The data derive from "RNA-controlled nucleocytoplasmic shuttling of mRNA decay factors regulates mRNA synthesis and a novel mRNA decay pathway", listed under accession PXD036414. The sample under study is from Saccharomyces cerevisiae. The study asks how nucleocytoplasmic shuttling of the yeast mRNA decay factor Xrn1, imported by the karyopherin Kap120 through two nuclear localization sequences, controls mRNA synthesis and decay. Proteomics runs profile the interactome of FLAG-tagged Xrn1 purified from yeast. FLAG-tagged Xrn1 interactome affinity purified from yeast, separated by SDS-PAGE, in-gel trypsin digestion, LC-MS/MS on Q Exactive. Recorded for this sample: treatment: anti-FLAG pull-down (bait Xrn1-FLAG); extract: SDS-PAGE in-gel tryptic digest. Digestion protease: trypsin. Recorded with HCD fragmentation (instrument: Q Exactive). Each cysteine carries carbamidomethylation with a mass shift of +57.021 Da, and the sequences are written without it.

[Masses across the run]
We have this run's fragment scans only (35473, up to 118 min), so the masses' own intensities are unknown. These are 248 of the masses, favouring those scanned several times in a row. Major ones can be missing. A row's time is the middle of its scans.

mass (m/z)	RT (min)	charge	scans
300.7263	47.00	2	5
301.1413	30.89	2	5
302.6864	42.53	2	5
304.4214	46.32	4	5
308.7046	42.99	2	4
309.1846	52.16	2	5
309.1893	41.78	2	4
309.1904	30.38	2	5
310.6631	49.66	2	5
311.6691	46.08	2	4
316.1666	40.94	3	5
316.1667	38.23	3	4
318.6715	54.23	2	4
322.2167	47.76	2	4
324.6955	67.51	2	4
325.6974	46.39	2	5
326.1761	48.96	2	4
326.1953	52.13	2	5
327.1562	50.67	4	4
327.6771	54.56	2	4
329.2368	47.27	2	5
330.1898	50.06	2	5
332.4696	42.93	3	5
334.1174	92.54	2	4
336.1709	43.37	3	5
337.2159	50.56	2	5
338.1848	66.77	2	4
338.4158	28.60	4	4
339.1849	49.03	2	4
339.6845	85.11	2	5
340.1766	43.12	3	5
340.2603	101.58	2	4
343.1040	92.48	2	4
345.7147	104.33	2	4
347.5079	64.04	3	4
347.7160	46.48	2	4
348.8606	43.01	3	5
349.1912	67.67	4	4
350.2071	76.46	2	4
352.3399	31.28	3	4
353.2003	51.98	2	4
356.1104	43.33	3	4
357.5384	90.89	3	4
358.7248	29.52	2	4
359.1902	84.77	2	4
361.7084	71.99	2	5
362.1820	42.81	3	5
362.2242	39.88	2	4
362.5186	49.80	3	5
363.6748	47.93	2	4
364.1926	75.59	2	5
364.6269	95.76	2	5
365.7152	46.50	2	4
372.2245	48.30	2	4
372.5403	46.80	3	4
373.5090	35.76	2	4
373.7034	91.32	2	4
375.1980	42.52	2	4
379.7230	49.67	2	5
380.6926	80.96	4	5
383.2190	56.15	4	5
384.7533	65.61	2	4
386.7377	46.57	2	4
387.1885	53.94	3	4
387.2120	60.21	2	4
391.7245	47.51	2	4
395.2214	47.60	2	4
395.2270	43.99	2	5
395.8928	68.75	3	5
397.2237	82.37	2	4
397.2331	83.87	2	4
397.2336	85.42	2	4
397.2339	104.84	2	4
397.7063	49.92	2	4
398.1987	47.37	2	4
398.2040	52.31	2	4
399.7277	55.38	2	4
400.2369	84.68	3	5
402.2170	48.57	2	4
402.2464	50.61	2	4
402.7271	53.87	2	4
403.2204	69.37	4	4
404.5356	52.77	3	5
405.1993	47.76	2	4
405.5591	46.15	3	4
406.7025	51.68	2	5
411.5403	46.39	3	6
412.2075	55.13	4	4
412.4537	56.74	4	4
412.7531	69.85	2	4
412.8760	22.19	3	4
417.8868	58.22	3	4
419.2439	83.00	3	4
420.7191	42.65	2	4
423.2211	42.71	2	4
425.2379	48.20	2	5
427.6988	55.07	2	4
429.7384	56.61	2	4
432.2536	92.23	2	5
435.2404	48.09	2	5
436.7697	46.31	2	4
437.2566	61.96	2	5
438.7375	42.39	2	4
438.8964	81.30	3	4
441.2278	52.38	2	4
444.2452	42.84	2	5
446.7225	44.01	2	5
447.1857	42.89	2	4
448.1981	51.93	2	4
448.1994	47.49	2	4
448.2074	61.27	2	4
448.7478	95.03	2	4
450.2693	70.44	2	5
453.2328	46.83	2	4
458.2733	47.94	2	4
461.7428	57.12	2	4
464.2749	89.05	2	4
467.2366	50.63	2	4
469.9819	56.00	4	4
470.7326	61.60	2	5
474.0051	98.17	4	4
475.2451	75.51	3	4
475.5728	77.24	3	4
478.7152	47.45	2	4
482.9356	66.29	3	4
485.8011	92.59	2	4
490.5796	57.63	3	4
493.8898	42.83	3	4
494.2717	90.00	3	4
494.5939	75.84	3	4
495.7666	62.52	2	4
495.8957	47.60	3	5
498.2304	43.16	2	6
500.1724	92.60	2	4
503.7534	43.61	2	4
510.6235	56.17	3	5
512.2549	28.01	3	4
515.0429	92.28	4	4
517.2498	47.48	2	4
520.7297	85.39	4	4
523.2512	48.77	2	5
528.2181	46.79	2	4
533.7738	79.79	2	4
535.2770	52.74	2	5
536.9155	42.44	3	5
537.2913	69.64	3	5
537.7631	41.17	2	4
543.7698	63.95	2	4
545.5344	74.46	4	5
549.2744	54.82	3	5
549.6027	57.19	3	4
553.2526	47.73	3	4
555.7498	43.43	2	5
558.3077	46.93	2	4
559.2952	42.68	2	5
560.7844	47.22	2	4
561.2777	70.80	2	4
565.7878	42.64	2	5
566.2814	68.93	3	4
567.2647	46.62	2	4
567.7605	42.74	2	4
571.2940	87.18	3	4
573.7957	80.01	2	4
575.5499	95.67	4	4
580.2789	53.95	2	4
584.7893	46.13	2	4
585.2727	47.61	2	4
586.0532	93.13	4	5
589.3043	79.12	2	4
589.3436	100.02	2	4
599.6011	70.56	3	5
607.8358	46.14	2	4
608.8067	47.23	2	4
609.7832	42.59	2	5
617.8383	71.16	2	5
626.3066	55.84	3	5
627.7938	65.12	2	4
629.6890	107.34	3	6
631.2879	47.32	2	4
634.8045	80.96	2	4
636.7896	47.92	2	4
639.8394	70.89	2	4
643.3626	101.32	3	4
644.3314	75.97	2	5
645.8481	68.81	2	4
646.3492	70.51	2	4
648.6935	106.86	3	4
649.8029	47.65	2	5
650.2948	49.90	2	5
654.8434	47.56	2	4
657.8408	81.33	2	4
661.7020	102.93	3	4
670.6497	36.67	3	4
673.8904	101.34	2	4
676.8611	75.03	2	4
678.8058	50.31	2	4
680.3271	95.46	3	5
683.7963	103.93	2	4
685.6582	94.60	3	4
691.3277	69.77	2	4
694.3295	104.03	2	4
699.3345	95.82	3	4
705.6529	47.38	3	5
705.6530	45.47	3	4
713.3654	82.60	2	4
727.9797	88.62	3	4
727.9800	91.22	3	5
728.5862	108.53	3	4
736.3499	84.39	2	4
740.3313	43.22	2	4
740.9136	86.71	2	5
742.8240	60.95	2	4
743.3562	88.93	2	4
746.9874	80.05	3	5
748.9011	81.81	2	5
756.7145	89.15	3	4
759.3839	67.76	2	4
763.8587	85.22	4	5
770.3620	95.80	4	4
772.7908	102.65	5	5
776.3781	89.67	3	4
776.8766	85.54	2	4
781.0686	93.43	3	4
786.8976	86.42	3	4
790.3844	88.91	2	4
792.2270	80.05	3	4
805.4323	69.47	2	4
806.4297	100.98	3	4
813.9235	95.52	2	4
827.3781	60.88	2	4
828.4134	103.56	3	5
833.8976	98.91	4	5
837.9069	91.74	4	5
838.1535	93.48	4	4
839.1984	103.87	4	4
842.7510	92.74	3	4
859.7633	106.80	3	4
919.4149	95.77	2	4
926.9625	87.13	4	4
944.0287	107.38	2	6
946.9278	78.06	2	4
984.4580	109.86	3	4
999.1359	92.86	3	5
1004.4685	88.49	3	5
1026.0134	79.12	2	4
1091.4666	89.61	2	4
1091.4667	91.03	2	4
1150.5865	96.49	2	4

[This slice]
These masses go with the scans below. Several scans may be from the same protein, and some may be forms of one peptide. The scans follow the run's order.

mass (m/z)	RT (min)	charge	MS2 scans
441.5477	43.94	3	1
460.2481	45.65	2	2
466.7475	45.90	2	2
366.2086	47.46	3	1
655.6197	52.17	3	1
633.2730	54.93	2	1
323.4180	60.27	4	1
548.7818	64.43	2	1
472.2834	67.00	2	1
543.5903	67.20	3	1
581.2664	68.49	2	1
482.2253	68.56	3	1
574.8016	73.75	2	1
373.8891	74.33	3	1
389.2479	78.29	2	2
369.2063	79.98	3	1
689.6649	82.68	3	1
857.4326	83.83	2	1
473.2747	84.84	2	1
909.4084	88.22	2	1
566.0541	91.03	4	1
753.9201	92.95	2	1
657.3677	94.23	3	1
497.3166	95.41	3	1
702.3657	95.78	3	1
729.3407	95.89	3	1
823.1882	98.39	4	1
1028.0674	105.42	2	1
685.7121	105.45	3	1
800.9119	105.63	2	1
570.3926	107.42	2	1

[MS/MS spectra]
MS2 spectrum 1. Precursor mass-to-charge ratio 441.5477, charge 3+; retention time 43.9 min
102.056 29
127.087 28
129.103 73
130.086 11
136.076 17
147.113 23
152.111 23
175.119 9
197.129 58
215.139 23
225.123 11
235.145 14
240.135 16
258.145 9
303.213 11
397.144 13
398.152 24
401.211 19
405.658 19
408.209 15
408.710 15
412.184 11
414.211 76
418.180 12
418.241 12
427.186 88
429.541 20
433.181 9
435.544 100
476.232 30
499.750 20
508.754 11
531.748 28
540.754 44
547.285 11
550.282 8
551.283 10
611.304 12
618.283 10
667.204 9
Fragment matches:
102.056,a1
129.103,y1-H2O
130.086,y1-NH3
147.113,y1
152.111,y2²⁺
215.139,a2
225.123,b2-H2O
240.135,int. EK-H2O
258.145,int. EK
303.213,y2
401.211,y3-NH3
412.184,y6²⁺
418.241,y3
435.544,precursor-H2O³⁺
476.232,y7²⁺
508.754,y8-CH4SO²⁺
531.748,y8-H2O²⁺
540.754,y8²⁺
547.285,y4
611.304,b5-H2O
Proposed peptide: ELEKEM(ox)EDRK (confidence 99%)

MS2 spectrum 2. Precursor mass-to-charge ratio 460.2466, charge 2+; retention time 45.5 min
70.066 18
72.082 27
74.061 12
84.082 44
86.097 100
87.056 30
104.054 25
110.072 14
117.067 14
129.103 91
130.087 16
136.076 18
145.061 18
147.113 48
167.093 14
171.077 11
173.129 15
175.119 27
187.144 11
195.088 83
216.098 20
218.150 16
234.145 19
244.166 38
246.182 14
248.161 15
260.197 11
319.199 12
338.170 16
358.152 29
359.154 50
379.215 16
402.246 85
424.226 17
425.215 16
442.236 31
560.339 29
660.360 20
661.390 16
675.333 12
Fragment matches:
74.061,immonium T
84.082,immonium K-NH3
86.097,immonium L/I
87.056,immonium N
117.067,a2
129.103,y1-H2O
130.087,y1-NH3
145.061,b2
147.113,y1
248.161,y2
319.199,y3
379.215,y8-H2O²⁺
560.339,y6
661.390,y7
Proposed peptide: SGNTGALATK (confidence 99%)

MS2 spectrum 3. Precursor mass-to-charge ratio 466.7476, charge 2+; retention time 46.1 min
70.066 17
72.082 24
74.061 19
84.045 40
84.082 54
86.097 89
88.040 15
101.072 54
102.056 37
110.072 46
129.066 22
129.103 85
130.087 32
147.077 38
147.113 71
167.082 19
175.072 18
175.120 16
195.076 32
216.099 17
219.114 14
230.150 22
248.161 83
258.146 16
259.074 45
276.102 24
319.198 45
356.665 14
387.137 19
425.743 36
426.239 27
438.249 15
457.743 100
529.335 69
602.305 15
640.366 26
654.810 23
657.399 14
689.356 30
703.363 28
Fragment matches:
70.066,immonium P
74.061,immonium T
84.045,immonium Q-NH3
84.082,immonium K-NH3
86.097,immonium L/I
101.072,a1
129.103,y1-H2O
130.087,y1-NH3
147.113,y1
230.150,y2-H2O
248.161,y2
259.074,b2-NH3
276.102,b2
319.198,y3
387.137,b3-NH3
457.743,precursor-H2O²⁺
529.335,y5
640.366,y6-NH3
657.399,y6
Proposed peptide: QM(ox)QPIATK (confidence 99%)

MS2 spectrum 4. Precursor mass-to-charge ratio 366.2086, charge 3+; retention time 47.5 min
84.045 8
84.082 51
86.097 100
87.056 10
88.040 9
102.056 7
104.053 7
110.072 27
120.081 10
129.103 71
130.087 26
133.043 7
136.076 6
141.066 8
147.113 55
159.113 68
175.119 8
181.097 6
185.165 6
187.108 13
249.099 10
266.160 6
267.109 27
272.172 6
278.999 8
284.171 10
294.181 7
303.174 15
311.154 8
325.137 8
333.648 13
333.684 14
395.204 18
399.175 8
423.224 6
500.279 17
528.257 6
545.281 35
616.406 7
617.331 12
Fragment matches:
84.045,immonium E-H2O
84.082,immonium K-NH3
86.097,immonium L/I
87.056,immonium N
102.056,immonium E
110.072,immonium H
129.103,y1-H2O
130.087,y1-NH3
147.113,y1
395.204,b4
Proposed peptide: HSLGLNEAKK (confidence 60%)

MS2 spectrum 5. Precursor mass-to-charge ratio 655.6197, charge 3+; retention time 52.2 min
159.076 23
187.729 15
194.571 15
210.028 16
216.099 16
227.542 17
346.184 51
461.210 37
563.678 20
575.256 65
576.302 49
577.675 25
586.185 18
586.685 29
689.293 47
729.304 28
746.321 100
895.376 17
Fragment matches:
159.076,b2
216.099,int. SQ
346.184,y4
461.210,y5
575.256,y6
689.293,y7
729.304,y8-NH3
746.321,y8
895.376,y18-NH3²⁺
Proposed peptide: ASNSSVHSFSSQGNNN(deam)GGGR (confidence 90%)

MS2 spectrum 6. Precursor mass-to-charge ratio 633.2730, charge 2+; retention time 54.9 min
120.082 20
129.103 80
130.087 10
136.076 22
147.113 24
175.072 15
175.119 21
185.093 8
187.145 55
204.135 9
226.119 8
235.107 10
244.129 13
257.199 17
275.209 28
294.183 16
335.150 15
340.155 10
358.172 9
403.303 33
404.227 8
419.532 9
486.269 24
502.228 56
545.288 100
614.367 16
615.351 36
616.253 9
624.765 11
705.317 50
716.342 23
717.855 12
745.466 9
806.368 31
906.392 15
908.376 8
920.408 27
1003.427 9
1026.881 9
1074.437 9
Fragment matches:
175.072,b2
175.119,y1
335.150,y2
545.288,y4
624.765,precursor-NH3²⁺
705.317,y5
806.368,y6
920.408,y7
Proposed peptide: SSGNNTCPLCR (confidence 99%)

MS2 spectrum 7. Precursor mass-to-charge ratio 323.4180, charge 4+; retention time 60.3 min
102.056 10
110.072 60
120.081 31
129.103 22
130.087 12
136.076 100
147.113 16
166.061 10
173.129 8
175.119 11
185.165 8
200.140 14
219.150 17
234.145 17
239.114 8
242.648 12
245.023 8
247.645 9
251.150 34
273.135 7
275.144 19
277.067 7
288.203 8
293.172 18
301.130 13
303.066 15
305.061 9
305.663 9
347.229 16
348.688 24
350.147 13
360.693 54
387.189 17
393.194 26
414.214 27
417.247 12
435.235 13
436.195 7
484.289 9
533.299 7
Fragment matches:
102.056,immonium E
110.072,immonium H
129.103,y1-H2O
130.087,y1-NH3
136.076,immonium Y
147.113,y1
234.145,y2
239.114,int. TH
242.648,y4²⁺
251.150,b2
273.135,int. HY-CO
293.172,y5²⁺
301.130,int. HY
347.229,y3
348.688,y6-H2O²⁺
393.194,y9³⁺
414.214,b3
484.289,y4
Proposed peptide: IHYYETHLSK (confidence 99%)

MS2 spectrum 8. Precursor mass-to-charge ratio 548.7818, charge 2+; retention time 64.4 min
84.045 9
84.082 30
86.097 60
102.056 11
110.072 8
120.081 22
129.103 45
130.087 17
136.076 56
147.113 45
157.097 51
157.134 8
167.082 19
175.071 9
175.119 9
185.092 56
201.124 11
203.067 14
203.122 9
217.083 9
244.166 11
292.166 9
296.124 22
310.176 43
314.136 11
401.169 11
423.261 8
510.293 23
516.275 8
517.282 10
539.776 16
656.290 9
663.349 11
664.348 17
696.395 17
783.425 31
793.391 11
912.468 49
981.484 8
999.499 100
Fragment matches:
84.045,immonium E-H2O
84.082,immonium K-NH3
86.097,immonium L/I
102.056,immonium E
129.103,y1-H2O
130.087,y1-NH3
136.076,immonium Y
147.113,y1
157.097,a2
167.082,b2-H2O
175.071,int. SS
185.092,b2
201.124,int. SI
217.083,int. SE
292.166,y2-H2O
296.124,b3-H2O
310.176,y2
314.136,b3
401.169,b4
423.261,y3
510.293,y4
539.776,precursor-H2O²⁺
656.290,b7-H2O
696.395,y6
783.425,y7
912.468,y8
981.484,y9-H2O
999.499,y9
Proposed peptide: PSESSVSIYK (confidence 99%)

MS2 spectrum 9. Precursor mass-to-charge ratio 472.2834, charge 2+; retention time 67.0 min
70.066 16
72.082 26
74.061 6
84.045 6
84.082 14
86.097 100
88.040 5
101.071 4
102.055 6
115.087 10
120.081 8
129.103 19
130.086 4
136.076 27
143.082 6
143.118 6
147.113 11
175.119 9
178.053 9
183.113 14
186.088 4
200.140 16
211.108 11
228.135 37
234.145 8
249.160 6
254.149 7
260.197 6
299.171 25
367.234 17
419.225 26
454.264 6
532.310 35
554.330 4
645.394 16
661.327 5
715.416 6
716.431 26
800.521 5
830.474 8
Fragment matches:
84.045,immonium Q-NH3
84.082,immonium K-NH3
86.097,immonium L/I
101.071,immonium Q
129.103,y1-H2O
130.086,y1-NH3
147.113,y1
186.088,int. NA
200.140,a2
211.108,b2-NH3
228.135,b2
234.145,y2
299.171,b3
419.225,y4
532.310,y5
645.394,y6
716.431,y7
830.474,y8
Proposed peptide: LNALIGQSK (confidence 99%)

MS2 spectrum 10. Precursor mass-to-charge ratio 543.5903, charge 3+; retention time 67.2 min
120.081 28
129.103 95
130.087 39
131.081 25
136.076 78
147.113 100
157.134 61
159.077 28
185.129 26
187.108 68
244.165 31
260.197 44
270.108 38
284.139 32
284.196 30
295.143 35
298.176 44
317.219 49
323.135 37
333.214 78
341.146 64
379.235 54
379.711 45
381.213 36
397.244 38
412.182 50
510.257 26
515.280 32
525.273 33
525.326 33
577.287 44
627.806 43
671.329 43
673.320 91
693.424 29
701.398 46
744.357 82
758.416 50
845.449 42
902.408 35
Fragment matches:
129.103,y1-H2O
130.087,y1-NH3
147.113,y1
270.108,b3-H2O
577.287,y10²⁺
627.806,y11²⁺
671.329,y12²⁺
701.398,y6
Proposed peptide: ESASTGEEHPSWIAK (confidence 90%)

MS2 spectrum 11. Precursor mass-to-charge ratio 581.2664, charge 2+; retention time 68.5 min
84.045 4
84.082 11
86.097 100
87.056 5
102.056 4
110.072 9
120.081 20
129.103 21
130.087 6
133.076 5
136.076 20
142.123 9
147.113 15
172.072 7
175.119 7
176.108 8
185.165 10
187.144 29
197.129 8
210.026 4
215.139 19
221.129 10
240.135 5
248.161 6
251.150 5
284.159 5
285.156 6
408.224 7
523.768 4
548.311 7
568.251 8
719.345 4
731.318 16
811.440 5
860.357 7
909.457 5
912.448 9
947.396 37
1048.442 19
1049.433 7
Fragment matches:
84.045,immonium E-H2O
84.082,immonium K-NH3
86.097,immonium L/I
87.056,immonium N
102.056,immonium E
120.081,immonium F
129.103,y1-H2O
130.087,y1-NH3
136.076,immonium Y
147.113,y1
187.144,a2
197.129,b2-H2O
215.139,b2
284.159,b3-H2O
408.224,y3
568.251,y4
731.318,y5
860.357,y6
947.396,y7
1048.442,y8
Proposed peptide: ITSEYCNFK (confidence 99%)

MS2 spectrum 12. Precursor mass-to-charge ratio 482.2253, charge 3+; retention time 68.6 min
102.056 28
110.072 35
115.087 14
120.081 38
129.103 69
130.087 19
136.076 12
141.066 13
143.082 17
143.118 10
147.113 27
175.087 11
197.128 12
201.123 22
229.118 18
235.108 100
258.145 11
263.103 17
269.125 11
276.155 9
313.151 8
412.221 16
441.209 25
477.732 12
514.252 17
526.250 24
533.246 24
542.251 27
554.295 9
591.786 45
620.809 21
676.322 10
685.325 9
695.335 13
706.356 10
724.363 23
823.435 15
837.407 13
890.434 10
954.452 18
Fragment matches:
102.056,immonium E
120.081,immonium F
129.103,y1-H2O
130.087,y1-NH3
136.076,immonium Y
147.113,y1
201.123,int. VE-CO
229.118,int. VE
235.108,a2
258.145,y2-H2O
263.103,b2
276.155,y2
477.732,y8²⁺
526.250,y4
533.246,y9-H2O²⁺
542.251,y9²⁺
591.786,y10²⁺
954.452,y8
Proposed peptide: DFVENADKYSEK (confidence 99%)

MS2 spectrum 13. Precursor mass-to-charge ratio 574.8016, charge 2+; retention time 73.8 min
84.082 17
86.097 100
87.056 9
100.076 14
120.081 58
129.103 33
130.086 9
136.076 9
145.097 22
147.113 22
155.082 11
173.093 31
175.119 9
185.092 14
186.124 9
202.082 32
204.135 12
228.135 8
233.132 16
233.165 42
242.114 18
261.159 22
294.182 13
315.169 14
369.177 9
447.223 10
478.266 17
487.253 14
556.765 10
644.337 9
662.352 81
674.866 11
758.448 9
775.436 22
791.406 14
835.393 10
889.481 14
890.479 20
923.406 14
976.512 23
Fragment matches:
84.082,immonium K-NH3
86.097,immonium L/I
87.056,immonium N
120.081,immonium F
129.103,y1-H2O
130.086,y1-NH3
145.097,a2
147.113,y1
155.082,b2-H2O
173.093,b2
185.092,int. SP
202.082,int. SN
228.135,int. NL
242.114,b3-H2O
294.182,y2
315.169,int. SNL
369.177,int. SPPS
478.266,y4
487.253,b5
644.337,y6-H2O
662.352,y6
775.436,y7
889.481,y8
976.512,y9
Proposed peptide: ATSNLSPPSFK (confidence 99%)

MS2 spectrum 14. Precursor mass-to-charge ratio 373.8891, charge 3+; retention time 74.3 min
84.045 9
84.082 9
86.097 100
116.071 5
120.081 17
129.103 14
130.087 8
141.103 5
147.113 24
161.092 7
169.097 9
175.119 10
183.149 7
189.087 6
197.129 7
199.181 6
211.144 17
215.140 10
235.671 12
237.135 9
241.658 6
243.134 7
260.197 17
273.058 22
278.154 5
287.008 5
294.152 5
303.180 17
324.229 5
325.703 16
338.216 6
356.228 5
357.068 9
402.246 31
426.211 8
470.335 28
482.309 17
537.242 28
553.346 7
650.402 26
Fragment matches:
84.045,immonium Q-NH3
84.082,immonium K-NH3
86.097,immonium L/I
129.103,y1-H2O
130.087,y1-NH3
147.113,y1
183.149,int. LP-CO
211.144,int. LP
235.671,y4²⁺
237.135,b2
260.197,y2
324.229,int. LPL
470.335,y4
537.242,b5
Proposed peptide: VHGDQLPLIK (confidence 99%)

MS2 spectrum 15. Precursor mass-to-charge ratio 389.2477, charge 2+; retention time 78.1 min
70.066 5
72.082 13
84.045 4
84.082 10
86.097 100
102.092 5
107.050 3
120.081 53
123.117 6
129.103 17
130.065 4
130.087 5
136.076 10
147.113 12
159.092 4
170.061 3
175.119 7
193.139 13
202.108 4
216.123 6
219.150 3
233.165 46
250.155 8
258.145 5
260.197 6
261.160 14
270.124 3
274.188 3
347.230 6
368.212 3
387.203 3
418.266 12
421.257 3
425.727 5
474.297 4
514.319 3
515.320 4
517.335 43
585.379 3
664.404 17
Fragment matches:
72.082,immonium V
84.082,immonium K-NH3
86.097,immonium L/I
120.081,immonium F
129.103,y1-H2O
130.087,y1-NH3
147.113,y1
233.165,a2
258.145,int. VAS
260.197,y2
261.160,b2
347.230,y3
418.266,y4
517.335,y5
664.404,y6
Proposed peptide: LFVASIK (confidence 99%)

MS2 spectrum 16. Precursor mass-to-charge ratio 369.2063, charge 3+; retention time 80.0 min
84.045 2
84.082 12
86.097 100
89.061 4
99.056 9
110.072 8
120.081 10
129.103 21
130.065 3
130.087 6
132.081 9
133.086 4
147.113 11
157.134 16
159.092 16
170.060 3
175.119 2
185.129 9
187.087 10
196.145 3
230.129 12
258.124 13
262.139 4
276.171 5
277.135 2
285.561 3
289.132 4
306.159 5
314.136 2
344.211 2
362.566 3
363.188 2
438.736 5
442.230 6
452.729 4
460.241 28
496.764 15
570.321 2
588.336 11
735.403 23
Fragment matches:
84.082,immonium K-NH3
86.097,immonium L/I
120.081,immonium F
129.103,y1-H2O
130.087,y1-NH3
147.113,y1
157.134,a2
159.092,immonium W
185.129,b2
230.129,int. AW-CO
258.124,int. AW
262.139,y2
276.171,int. FK
314.136,int. PTD
363.188,y3
442.230,y4-H2O
452.729,y7-NH3²⁺
460.241,y4
496.764,y8²⁺
570.321,y5-H2O
588.336,y5
735.403,y6
Proposed peptide: IAWFKPTDK (confidence 99%)

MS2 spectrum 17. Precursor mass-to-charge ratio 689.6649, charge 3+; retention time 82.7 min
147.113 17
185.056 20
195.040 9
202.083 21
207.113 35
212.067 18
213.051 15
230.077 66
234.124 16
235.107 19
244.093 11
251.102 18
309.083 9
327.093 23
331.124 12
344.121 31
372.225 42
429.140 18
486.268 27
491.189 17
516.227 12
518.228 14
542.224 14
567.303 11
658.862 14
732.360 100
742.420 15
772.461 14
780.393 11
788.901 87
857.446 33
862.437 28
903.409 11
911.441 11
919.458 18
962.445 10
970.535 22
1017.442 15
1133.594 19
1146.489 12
Fragment matches:
147.113,y1
202.083,a2
212.067,b2-H2O
213.051,b2-NH3
230.077,b2
244.093,int. NE
327.093,b3-NH3
331.124,int. SNE
344.121,b3
372.225,y3
486.268,y4
491.189,b4
567.303,y9²⁺
732.360,y12²⁺
742.420,y6
780.393,y13-NH3²⁺
788.901,y13²⁺
857.446,y7
862.437,y14²⁺
919.458,y15²⁺
970.535,y8
1133.594,y9
Proposed peptide: DNNFLSNEYLDQKNPQK (confidence 99%)

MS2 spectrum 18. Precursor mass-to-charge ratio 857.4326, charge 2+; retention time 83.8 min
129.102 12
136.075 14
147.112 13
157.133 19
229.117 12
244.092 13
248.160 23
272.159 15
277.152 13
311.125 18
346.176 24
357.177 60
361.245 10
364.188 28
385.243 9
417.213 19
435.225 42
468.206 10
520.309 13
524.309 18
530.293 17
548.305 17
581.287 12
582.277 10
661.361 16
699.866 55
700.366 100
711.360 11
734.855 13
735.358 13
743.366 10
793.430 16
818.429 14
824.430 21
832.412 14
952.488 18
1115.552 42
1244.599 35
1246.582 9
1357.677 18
Fragment matches:
129.102,y1-H2O
136.075,immonium Y
147.112,y1
229.117,b2
244.092,int. DQ
248.160,y2
277.152,int. YL
357.177,b3
361.245,y3
524.309,y4
581.287,b5-H2O
582.277,b5-NH3
661.361,y5
734.855,y11-NH3²⁺
735.358,y11-NH3²⁺ M+1
743.366,y11²⁺
824.430,y6
952.488,y7
1115.552,y8
1244.599,y9
1357.677,y10
Proposed peptide: LDQLEYQYHYLTK (confidence 99%)

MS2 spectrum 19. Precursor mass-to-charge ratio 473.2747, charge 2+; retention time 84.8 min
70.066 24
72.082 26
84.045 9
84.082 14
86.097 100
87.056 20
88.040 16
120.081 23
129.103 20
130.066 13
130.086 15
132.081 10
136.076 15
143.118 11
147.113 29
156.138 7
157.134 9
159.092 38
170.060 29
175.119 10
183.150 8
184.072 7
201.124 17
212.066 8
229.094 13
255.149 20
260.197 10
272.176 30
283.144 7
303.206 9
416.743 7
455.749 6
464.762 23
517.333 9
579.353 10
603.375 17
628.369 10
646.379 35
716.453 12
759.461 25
Fragment matches:
72.082,immonium V
84.045,immonium E-H2O
84.082,immonium K-NH3
86.097,immonium L/I
129.103,y1-H2O
130.086,y1-NH3
147.113,y1
159.092,immonium W
272.176,a2
303.206,y3
464.762,precursor-NH3²⁺
517.333,y5
628.369,y6-H2O
646.379,y6
759.461,y7
Proposed peptide: WLETIGVK (confidence 99%)

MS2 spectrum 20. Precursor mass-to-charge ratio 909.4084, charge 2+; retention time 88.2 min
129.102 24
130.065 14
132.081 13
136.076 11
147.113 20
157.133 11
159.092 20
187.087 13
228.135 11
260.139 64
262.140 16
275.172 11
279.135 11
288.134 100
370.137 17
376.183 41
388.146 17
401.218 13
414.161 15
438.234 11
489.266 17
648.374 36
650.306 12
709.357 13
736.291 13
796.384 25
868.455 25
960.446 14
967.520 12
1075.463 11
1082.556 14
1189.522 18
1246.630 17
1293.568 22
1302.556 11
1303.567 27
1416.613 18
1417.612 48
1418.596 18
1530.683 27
Fragment matches: none
Proposed peptide: none found

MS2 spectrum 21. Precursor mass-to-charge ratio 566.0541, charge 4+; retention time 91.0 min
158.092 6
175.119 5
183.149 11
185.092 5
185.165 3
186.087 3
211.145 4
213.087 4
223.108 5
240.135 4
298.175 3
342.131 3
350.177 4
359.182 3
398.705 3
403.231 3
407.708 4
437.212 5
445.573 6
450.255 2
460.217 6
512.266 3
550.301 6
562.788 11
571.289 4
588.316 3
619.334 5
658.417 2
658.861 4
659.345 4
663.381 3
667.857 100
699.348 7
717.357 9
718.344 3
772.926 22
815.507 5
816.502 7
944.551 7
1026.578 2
Fragment matches:
158.092,y1-NH3
175.119,y1
183.149,int. PL-CO
185.092,int. PS
211.145,int. PL
240.135,b2-H2O
350.177,b6-H2O²⁺
359.182,b6²⁺
398.705,b7-H2O²⁺
407.708,b7²⁺
445.573,y11³⁺
460.217,int. PSFQ
512.266,y8²⁺
562.788,y9²⁺
571.289,b5-H2O
619.334,y10²⁺
659.345,y11-NH3²⁺
667.857,y11²⁺
699.348,b6-H2O
717.357,b6
772.926,y13²⁺
Proposed peptide: EKPSFQPLPLTAESLEYRR (confidence 90%)

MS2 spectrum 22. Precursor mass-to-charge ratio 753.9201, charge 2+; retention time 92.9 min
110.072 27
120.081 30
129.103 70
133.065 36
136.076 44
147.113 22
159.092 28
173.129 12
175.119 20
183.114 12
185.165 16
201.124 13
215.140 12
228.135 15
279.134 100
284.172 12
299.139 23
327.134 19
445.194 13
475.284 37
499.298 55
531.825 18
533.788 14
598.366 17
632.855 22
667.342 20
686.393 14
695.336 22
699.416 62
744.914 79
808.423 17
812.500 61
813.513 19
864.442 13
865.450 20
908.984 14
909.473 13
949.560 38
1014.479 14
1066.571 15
Fragment matches:
110.072,immonium H
173.129,int. LS-CO
175.119,y1
183.114,int. LS-H2O
201.124,int. LS
215.140,a2
228.135,int. NL
445.194,b4
475.284,y8²⁺
499.298,y4
531.825,y9²⁺
598.366,y5
632.855,y11²⁺
667.342,a6
695.336,b6
699.416,y6
744.914,precursor-H2O²⁺
808.423,b7
812.500,y7
909.473,b8
949.560,y8
Proposed peptide: ELSDLHLTVPNLR (confidence 99%)

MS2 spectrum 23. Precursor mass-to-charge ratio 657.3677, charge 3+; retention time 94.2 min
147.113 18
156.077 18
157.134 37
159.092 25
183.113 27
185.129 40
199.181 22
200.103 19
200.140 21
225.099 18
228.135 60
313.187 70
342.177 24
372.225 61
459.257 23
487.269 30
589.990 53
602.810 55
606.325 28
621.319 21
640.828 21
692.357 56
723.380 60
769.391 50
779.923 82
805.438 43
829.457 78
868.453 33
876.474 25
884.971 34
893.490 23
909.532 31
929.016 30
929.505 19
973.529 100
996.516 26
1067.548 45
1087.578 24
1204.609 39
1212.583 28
Fragment matches:
147.113,y1
157.134,a2
185.129,b2
200.103,int. AQ
200.140,y2-H2O
228.135,int. QV
313.187,b3
372.225,y4
459.257,y5
602.810,y11²⁺
606.325,y6
723.380,y13²⁺
769.391,y7
779.923,y14²⁺
829.457,y15²⁺
868.453,y8
884.971,y16-NH3²⁺
893.490,y16²⁺
996.516,y9
1067.548,y10
1204.609,y11
Proposed peptide: LAQVILQHAQVYFSPGAK (confidence 99%)

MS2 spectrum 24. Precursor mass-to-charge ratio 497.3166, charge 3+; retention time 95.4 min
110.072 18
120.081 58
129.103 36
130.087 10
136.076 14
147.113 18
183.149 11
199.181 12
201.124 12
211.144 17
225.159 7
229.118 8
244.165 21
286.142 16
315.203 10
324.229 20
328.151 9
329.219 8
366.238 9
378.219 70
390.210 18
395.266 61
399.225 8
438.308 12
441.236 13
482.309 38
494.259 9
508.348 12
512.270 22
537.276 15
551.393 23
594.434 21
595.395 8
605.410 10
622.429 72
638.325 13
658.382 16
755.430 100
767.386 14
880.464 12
Fragment matches:
129.103,y1-H2O
130.087,y1-NH3
147.113,y1
211.144,b2-NH3
244.165,y2
315.203,y3
324.229,int. PLI
328.151,int. PTE
378.219,y7²⁺
395.266,int. PLIA
438.308,b4
441.236,int. IPTE
508.348,int. PLIAI
512.270,int. PTELA
551.393,b5
594.434,a6
622.429,b6
658.382,y6
755.430,y7
Proposed peptide: KVPLIAIPTELAPK (confidence 99%)

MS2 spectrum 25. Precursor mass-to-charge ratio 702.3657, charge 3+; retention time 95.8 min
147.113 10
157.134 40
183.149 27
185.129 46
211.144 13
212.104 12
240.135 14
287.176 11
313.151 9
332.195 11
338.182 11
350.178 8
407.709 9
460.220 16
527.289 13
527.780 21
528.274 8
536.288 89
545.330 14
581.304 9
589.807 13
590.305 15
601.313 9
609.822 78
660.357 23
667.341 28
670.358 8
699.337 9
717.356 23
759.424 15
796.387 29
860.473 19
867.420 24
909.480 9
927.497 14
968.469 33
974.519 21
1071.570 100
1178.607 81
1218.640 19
Against scan 21, the neutral mass is about 156.11 Da lighter. Recurring here: scan 21's b6 and b7²⁺. Moved by the same mass, divided by the ion's charge: that scan's y11²⁺ to 589.807 (y10²⁺ here).
Fragment matches:
240.135,b2-H2O
338.182,y2
350.178,b6-H2O²⁺
407.709,b7²⁺
460.220,int. PSFQ
589.807,y10²⁺
590.305,y10²⁺ M+1
667.341,y5
670.358,int. PSFQPL
717.356,b6
796.387,y6
867.420,y7
909.480,b8-H2O
927.497,b8
968.469,y8
1178.607,y10
Proposed peptide: EKPSFQPLPLTAESLEYR (confidence 90%)

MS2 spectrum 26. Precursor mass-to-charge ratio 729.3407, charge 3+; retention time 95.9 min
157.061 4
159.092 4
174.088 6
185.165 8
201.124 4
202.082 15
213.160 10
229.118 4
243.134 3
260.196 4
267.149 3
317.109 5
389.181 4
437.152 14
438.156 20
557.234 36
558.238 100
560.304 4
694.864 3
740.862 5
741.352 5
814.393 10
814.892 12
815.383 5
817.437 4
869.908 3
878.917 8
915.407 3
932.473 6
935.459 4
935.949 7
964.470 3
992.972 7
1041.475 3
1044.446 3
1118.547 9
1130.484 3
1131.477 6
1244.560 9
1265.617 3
Fragment matches:
159.092,immonium W
174.088,a2
202.082,b2
260.196,y2
317.109,b3
560.304,y5
740.862,y12²⁺
814.393,y13²⁺
814.892,y13²⁺ M+1
817.437,y7
869.908,y14-H2O²⁺
878.917,y14²⁺
932.473,y8
935.459,y15²⁺
992.972,y16²⁺
1118.547,y9
1265.617,y10
Proposed peptide: NSDLEFNTFWDEKGNEIK (confidence 99%)

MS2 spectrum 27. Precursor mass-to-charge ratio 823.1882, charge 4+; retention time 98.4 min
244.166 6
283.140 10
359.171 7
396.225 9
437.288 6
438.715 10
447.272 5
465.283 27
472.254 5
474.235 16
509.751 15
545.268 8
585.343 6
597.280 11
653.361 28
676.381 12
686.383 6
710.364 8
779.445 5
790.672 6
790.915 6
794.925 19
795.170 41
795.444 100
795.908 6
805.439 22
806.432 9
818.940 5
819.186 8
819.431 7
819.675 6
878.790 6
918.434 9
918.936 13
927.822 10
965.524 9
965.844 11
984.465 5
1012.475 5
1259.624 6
Fragment matches:
244.166,y2
396.225,b4
653.361,y6
878.790,y25³⁺
918.936,y17²⁺
927.822,y26³⁺
Proposed peptide: IPGQLFSGTLGLLRPSQQANSDNNKPPQSPK (confidence 60%)

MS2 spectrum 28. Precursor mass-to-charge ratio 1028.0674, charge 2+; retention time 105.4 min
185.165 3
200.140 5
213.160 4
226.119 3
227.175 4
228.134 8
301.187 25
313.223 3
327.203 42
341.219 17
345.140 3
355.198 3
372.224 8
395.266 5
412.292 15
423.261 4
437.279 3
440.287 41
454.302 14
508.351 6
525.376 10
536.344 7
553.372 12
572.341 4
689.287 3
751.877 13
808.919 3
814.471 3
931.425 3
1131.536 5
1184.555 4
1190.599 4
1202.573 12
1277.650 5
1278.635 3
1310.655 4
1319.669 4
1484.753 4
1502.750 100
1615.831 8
Fragment matches:
185.165,a2
200.140,int. NL-CO
213.160,b2
226.119,int. PQ
227.175,int. LL
228.134,int. NL
301.187,y3
327.203,b3
341.219,int. NLL
355.198,y4-NH3
372.224,y4
412.292,a4
423.261,b4-NH3
440.287,b4
525.376,a5
536.344,b5-NH3
553.372,b5
572.341,y6
689.287,int. PQSFND
751.877,y14²⁺
814.471,y8
1190.599,y11
1502.750,y14
1615.831,y15
Proposed peptide: LVNLLPQSFNDELSLAPGK (confidence 90%)

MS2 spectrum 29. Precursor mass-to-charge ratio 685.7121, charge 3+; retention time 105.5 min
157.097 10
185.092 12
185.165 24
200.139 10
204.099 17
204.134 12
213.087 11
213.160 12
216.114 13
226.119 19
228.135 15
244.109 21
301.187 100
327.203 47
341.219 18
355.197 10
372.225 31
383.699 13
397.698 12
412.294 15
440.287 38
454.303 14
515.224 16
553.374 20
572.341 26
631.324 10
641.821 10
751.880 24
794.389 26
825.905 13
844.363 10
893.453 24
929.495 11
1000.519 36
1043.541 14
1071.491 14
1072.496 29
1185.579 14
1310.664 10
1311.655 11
The same neutral mass as scan 28, at another charge and at about the same time. The peaks in common include that scan's b2, b3, b4, b5, y3, y4, y6 and y14²⁺.
Fragment matches:
185.165,a2
200.139,int. NL-CO
204.134,y2
213.160,b2
226.119,int. PQ
228.135,int. NL
301.187,y3
327.203,b3
341.219,int. NLL
355.197,y4-NH3
372.225,y4
412.294,a4
440.287,b4
553.374,b5
572.341,y6
751.880,y14²⁺
929.495,y9
1043.541,y10
Proposed peptide: LVNLLPQSFNDELSLAPGK (confidence 99%)

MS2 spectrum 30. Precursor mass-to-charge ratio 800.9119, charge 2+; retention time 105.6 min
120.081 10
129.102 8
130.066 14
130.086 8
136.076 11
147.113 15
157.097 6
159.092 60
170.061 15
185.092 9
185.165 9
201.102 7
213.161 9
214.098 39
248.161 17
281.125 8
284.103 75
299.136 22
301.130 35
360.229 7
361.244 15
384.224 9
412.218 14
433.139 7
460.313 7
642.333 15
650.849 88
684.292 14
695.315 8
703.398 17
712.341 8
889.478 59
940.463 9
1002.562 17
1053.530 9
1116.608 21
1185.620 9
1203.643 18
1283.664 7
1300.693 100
Fragment matches:
129.102,y1-H2O
130.086,y1-NH3
147.113,y1
157.097,int. PS-CO
159.092,immonium W
185.092,int. PS
185.165,int. VI-CO
213.161,int. VI
248.161,y2
281.125,int. NPS-H2O
284.103,b2-NH3
299.136,int. NPS
301.130,b2
361.244,y3
412.218,int. PSNI
460.313,y4
642.333,y11-NH3²⁺
650.849,y11²⁺
695.315,b6-NH3
703.398,y6
712.341,b6
889.478,y7
1002.562,y8
1116.608,y9
1185.620,y10-H2O
1203.643,y10
1283.664,y11-NH3
1300.693,y11
Proposed peptide: WNPSNIWNEVITK (confidence 99%)

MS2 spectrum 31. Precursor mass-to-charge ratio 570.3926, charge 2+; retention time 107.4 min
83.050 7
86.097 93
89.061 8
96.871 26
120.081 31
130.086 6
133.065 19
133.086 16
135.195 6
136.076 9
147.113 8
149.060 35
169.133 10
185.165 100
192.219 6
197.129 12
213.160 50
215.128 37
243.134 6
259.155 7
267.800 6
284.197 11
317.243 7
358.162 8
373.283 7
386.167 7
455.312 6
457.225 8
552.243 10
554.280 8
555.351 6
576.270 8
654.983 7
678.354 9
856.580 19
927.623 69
Fragment matches:
86.097,immonium L/I
130.086,y1-NH3
147.113,y1
185.165,a2
213.160,b2
284.197,b3
373.283,y3
455.312,y9-H2O²⁺
856.580,y8
927.623,y9
Proposed peptide: VIASAVLLLIK (confidence 90%)

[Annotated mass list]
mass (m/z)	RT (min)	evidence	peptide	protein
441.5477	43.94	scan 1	ELEKEM(ox)EDRK	BUD22
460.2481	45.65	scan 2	SGNTGALATK	GFD2
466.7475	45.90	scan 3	QM(ox)QPIATK	SSD1
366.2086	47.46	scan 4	HSLGLNEAKK (uncertain)	SSD1, if the peptide is right
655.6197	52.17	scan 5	ASNSSVHSFSSQGNNN(deam)GGGR	SSD1
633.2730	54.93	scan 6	SSGNNTCPLCR	RKR1
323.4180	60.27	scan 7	IHYYETHLSK	BUD22
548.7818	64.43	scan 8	PSESSVSIYK	BUD22
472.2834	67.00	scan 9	LNALIGQSK	BUD22
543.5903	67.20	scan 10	ESASTGEEHPSWIAK	BUD22
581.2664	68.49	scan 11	ITSEYCNFK	SSD1
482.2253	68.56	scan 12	DFVENADKYSEK	SSD1
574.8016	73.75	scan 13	ATSNLSPPSFK	SSD1
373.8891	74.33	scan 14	VHGDQLPLIK	SSD1
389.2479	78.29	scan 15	LFVASIK	SSD1
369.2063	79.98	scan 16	IAWFKPTDK	SSD1
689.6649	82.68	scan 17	DNNFLSNEYLDQKNPQK	SSD1
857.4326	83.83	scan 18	LDQLEYQYHYLTK	BUD22
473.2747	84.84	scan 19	WLETIGVK	GFD2
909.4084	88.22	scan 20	unassigned	-
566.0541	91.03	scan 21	EKPSFQPLPLTAESLEYRR	SSD1
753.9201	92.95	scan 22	ELSDLHLTVPNLR	SSD1
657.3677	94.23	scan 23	LAQVILQHAQVYFSPGAK	RKR1
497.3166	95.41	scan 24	KVPLIAIPTELAPK	SSD1
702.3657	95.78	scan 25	EKPSFQPLPLTAESLEYR	SSD1
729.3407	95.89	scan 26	NSDLEFNTFWDEKGNEIK	ARP9
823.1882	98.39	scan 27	IPGQLFSGTLGLLRPSQQANSDNNKPPQSPK (uncertain)	SSD1, if the peptide is right
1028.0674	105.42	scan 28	LVNLLPQSFNDELSLAPGK	SSD1
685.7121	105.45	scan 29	LVNLLPQSFNDELSLAPGK	SSD1
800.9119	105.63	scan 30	WNPSNIWNEVITK	BUD22
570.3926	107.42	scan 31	VIASAVLLLIK	RKR1

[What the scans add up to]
- Scans 1, 7, 8, 9, 10, 18 and 30: 7 peptides of Bud site selection protein 22 (BUD22, Q04347). These scans cover residues 2-24, 79-88, 181-193, 200-208, 434-443 and 485-499 of its 519 residues.
- Scans 2 and 19: 2 peptides of Good for full DBP5 activity protein 2 (GFD2, P25370). These scans cover residues 37-46 and 394-401 of its 566 residues.
- Scans 3, 5, 11, 12, 13, 14, 15, 16, 17, 21, 22, 24, 25, 28 and 29: 14 peptides of Protein SSD1 (SSD1, P24276). These scans cover residues 226-236, 318-337, 581-622, 655-690, 760-778, 911-918, 1028-1036, 1093-1102 and 1173-1185 of its 1250 residues. Scans 4 and 27 may belong here too.
- Scans 6, 23 and 31: 3 peptides of E3 ubiquitin-protein ligase listerin (RKR1, Q04781). These scans cover residues 211-221, 726-743 and 1545-1555 of its 1562 residues.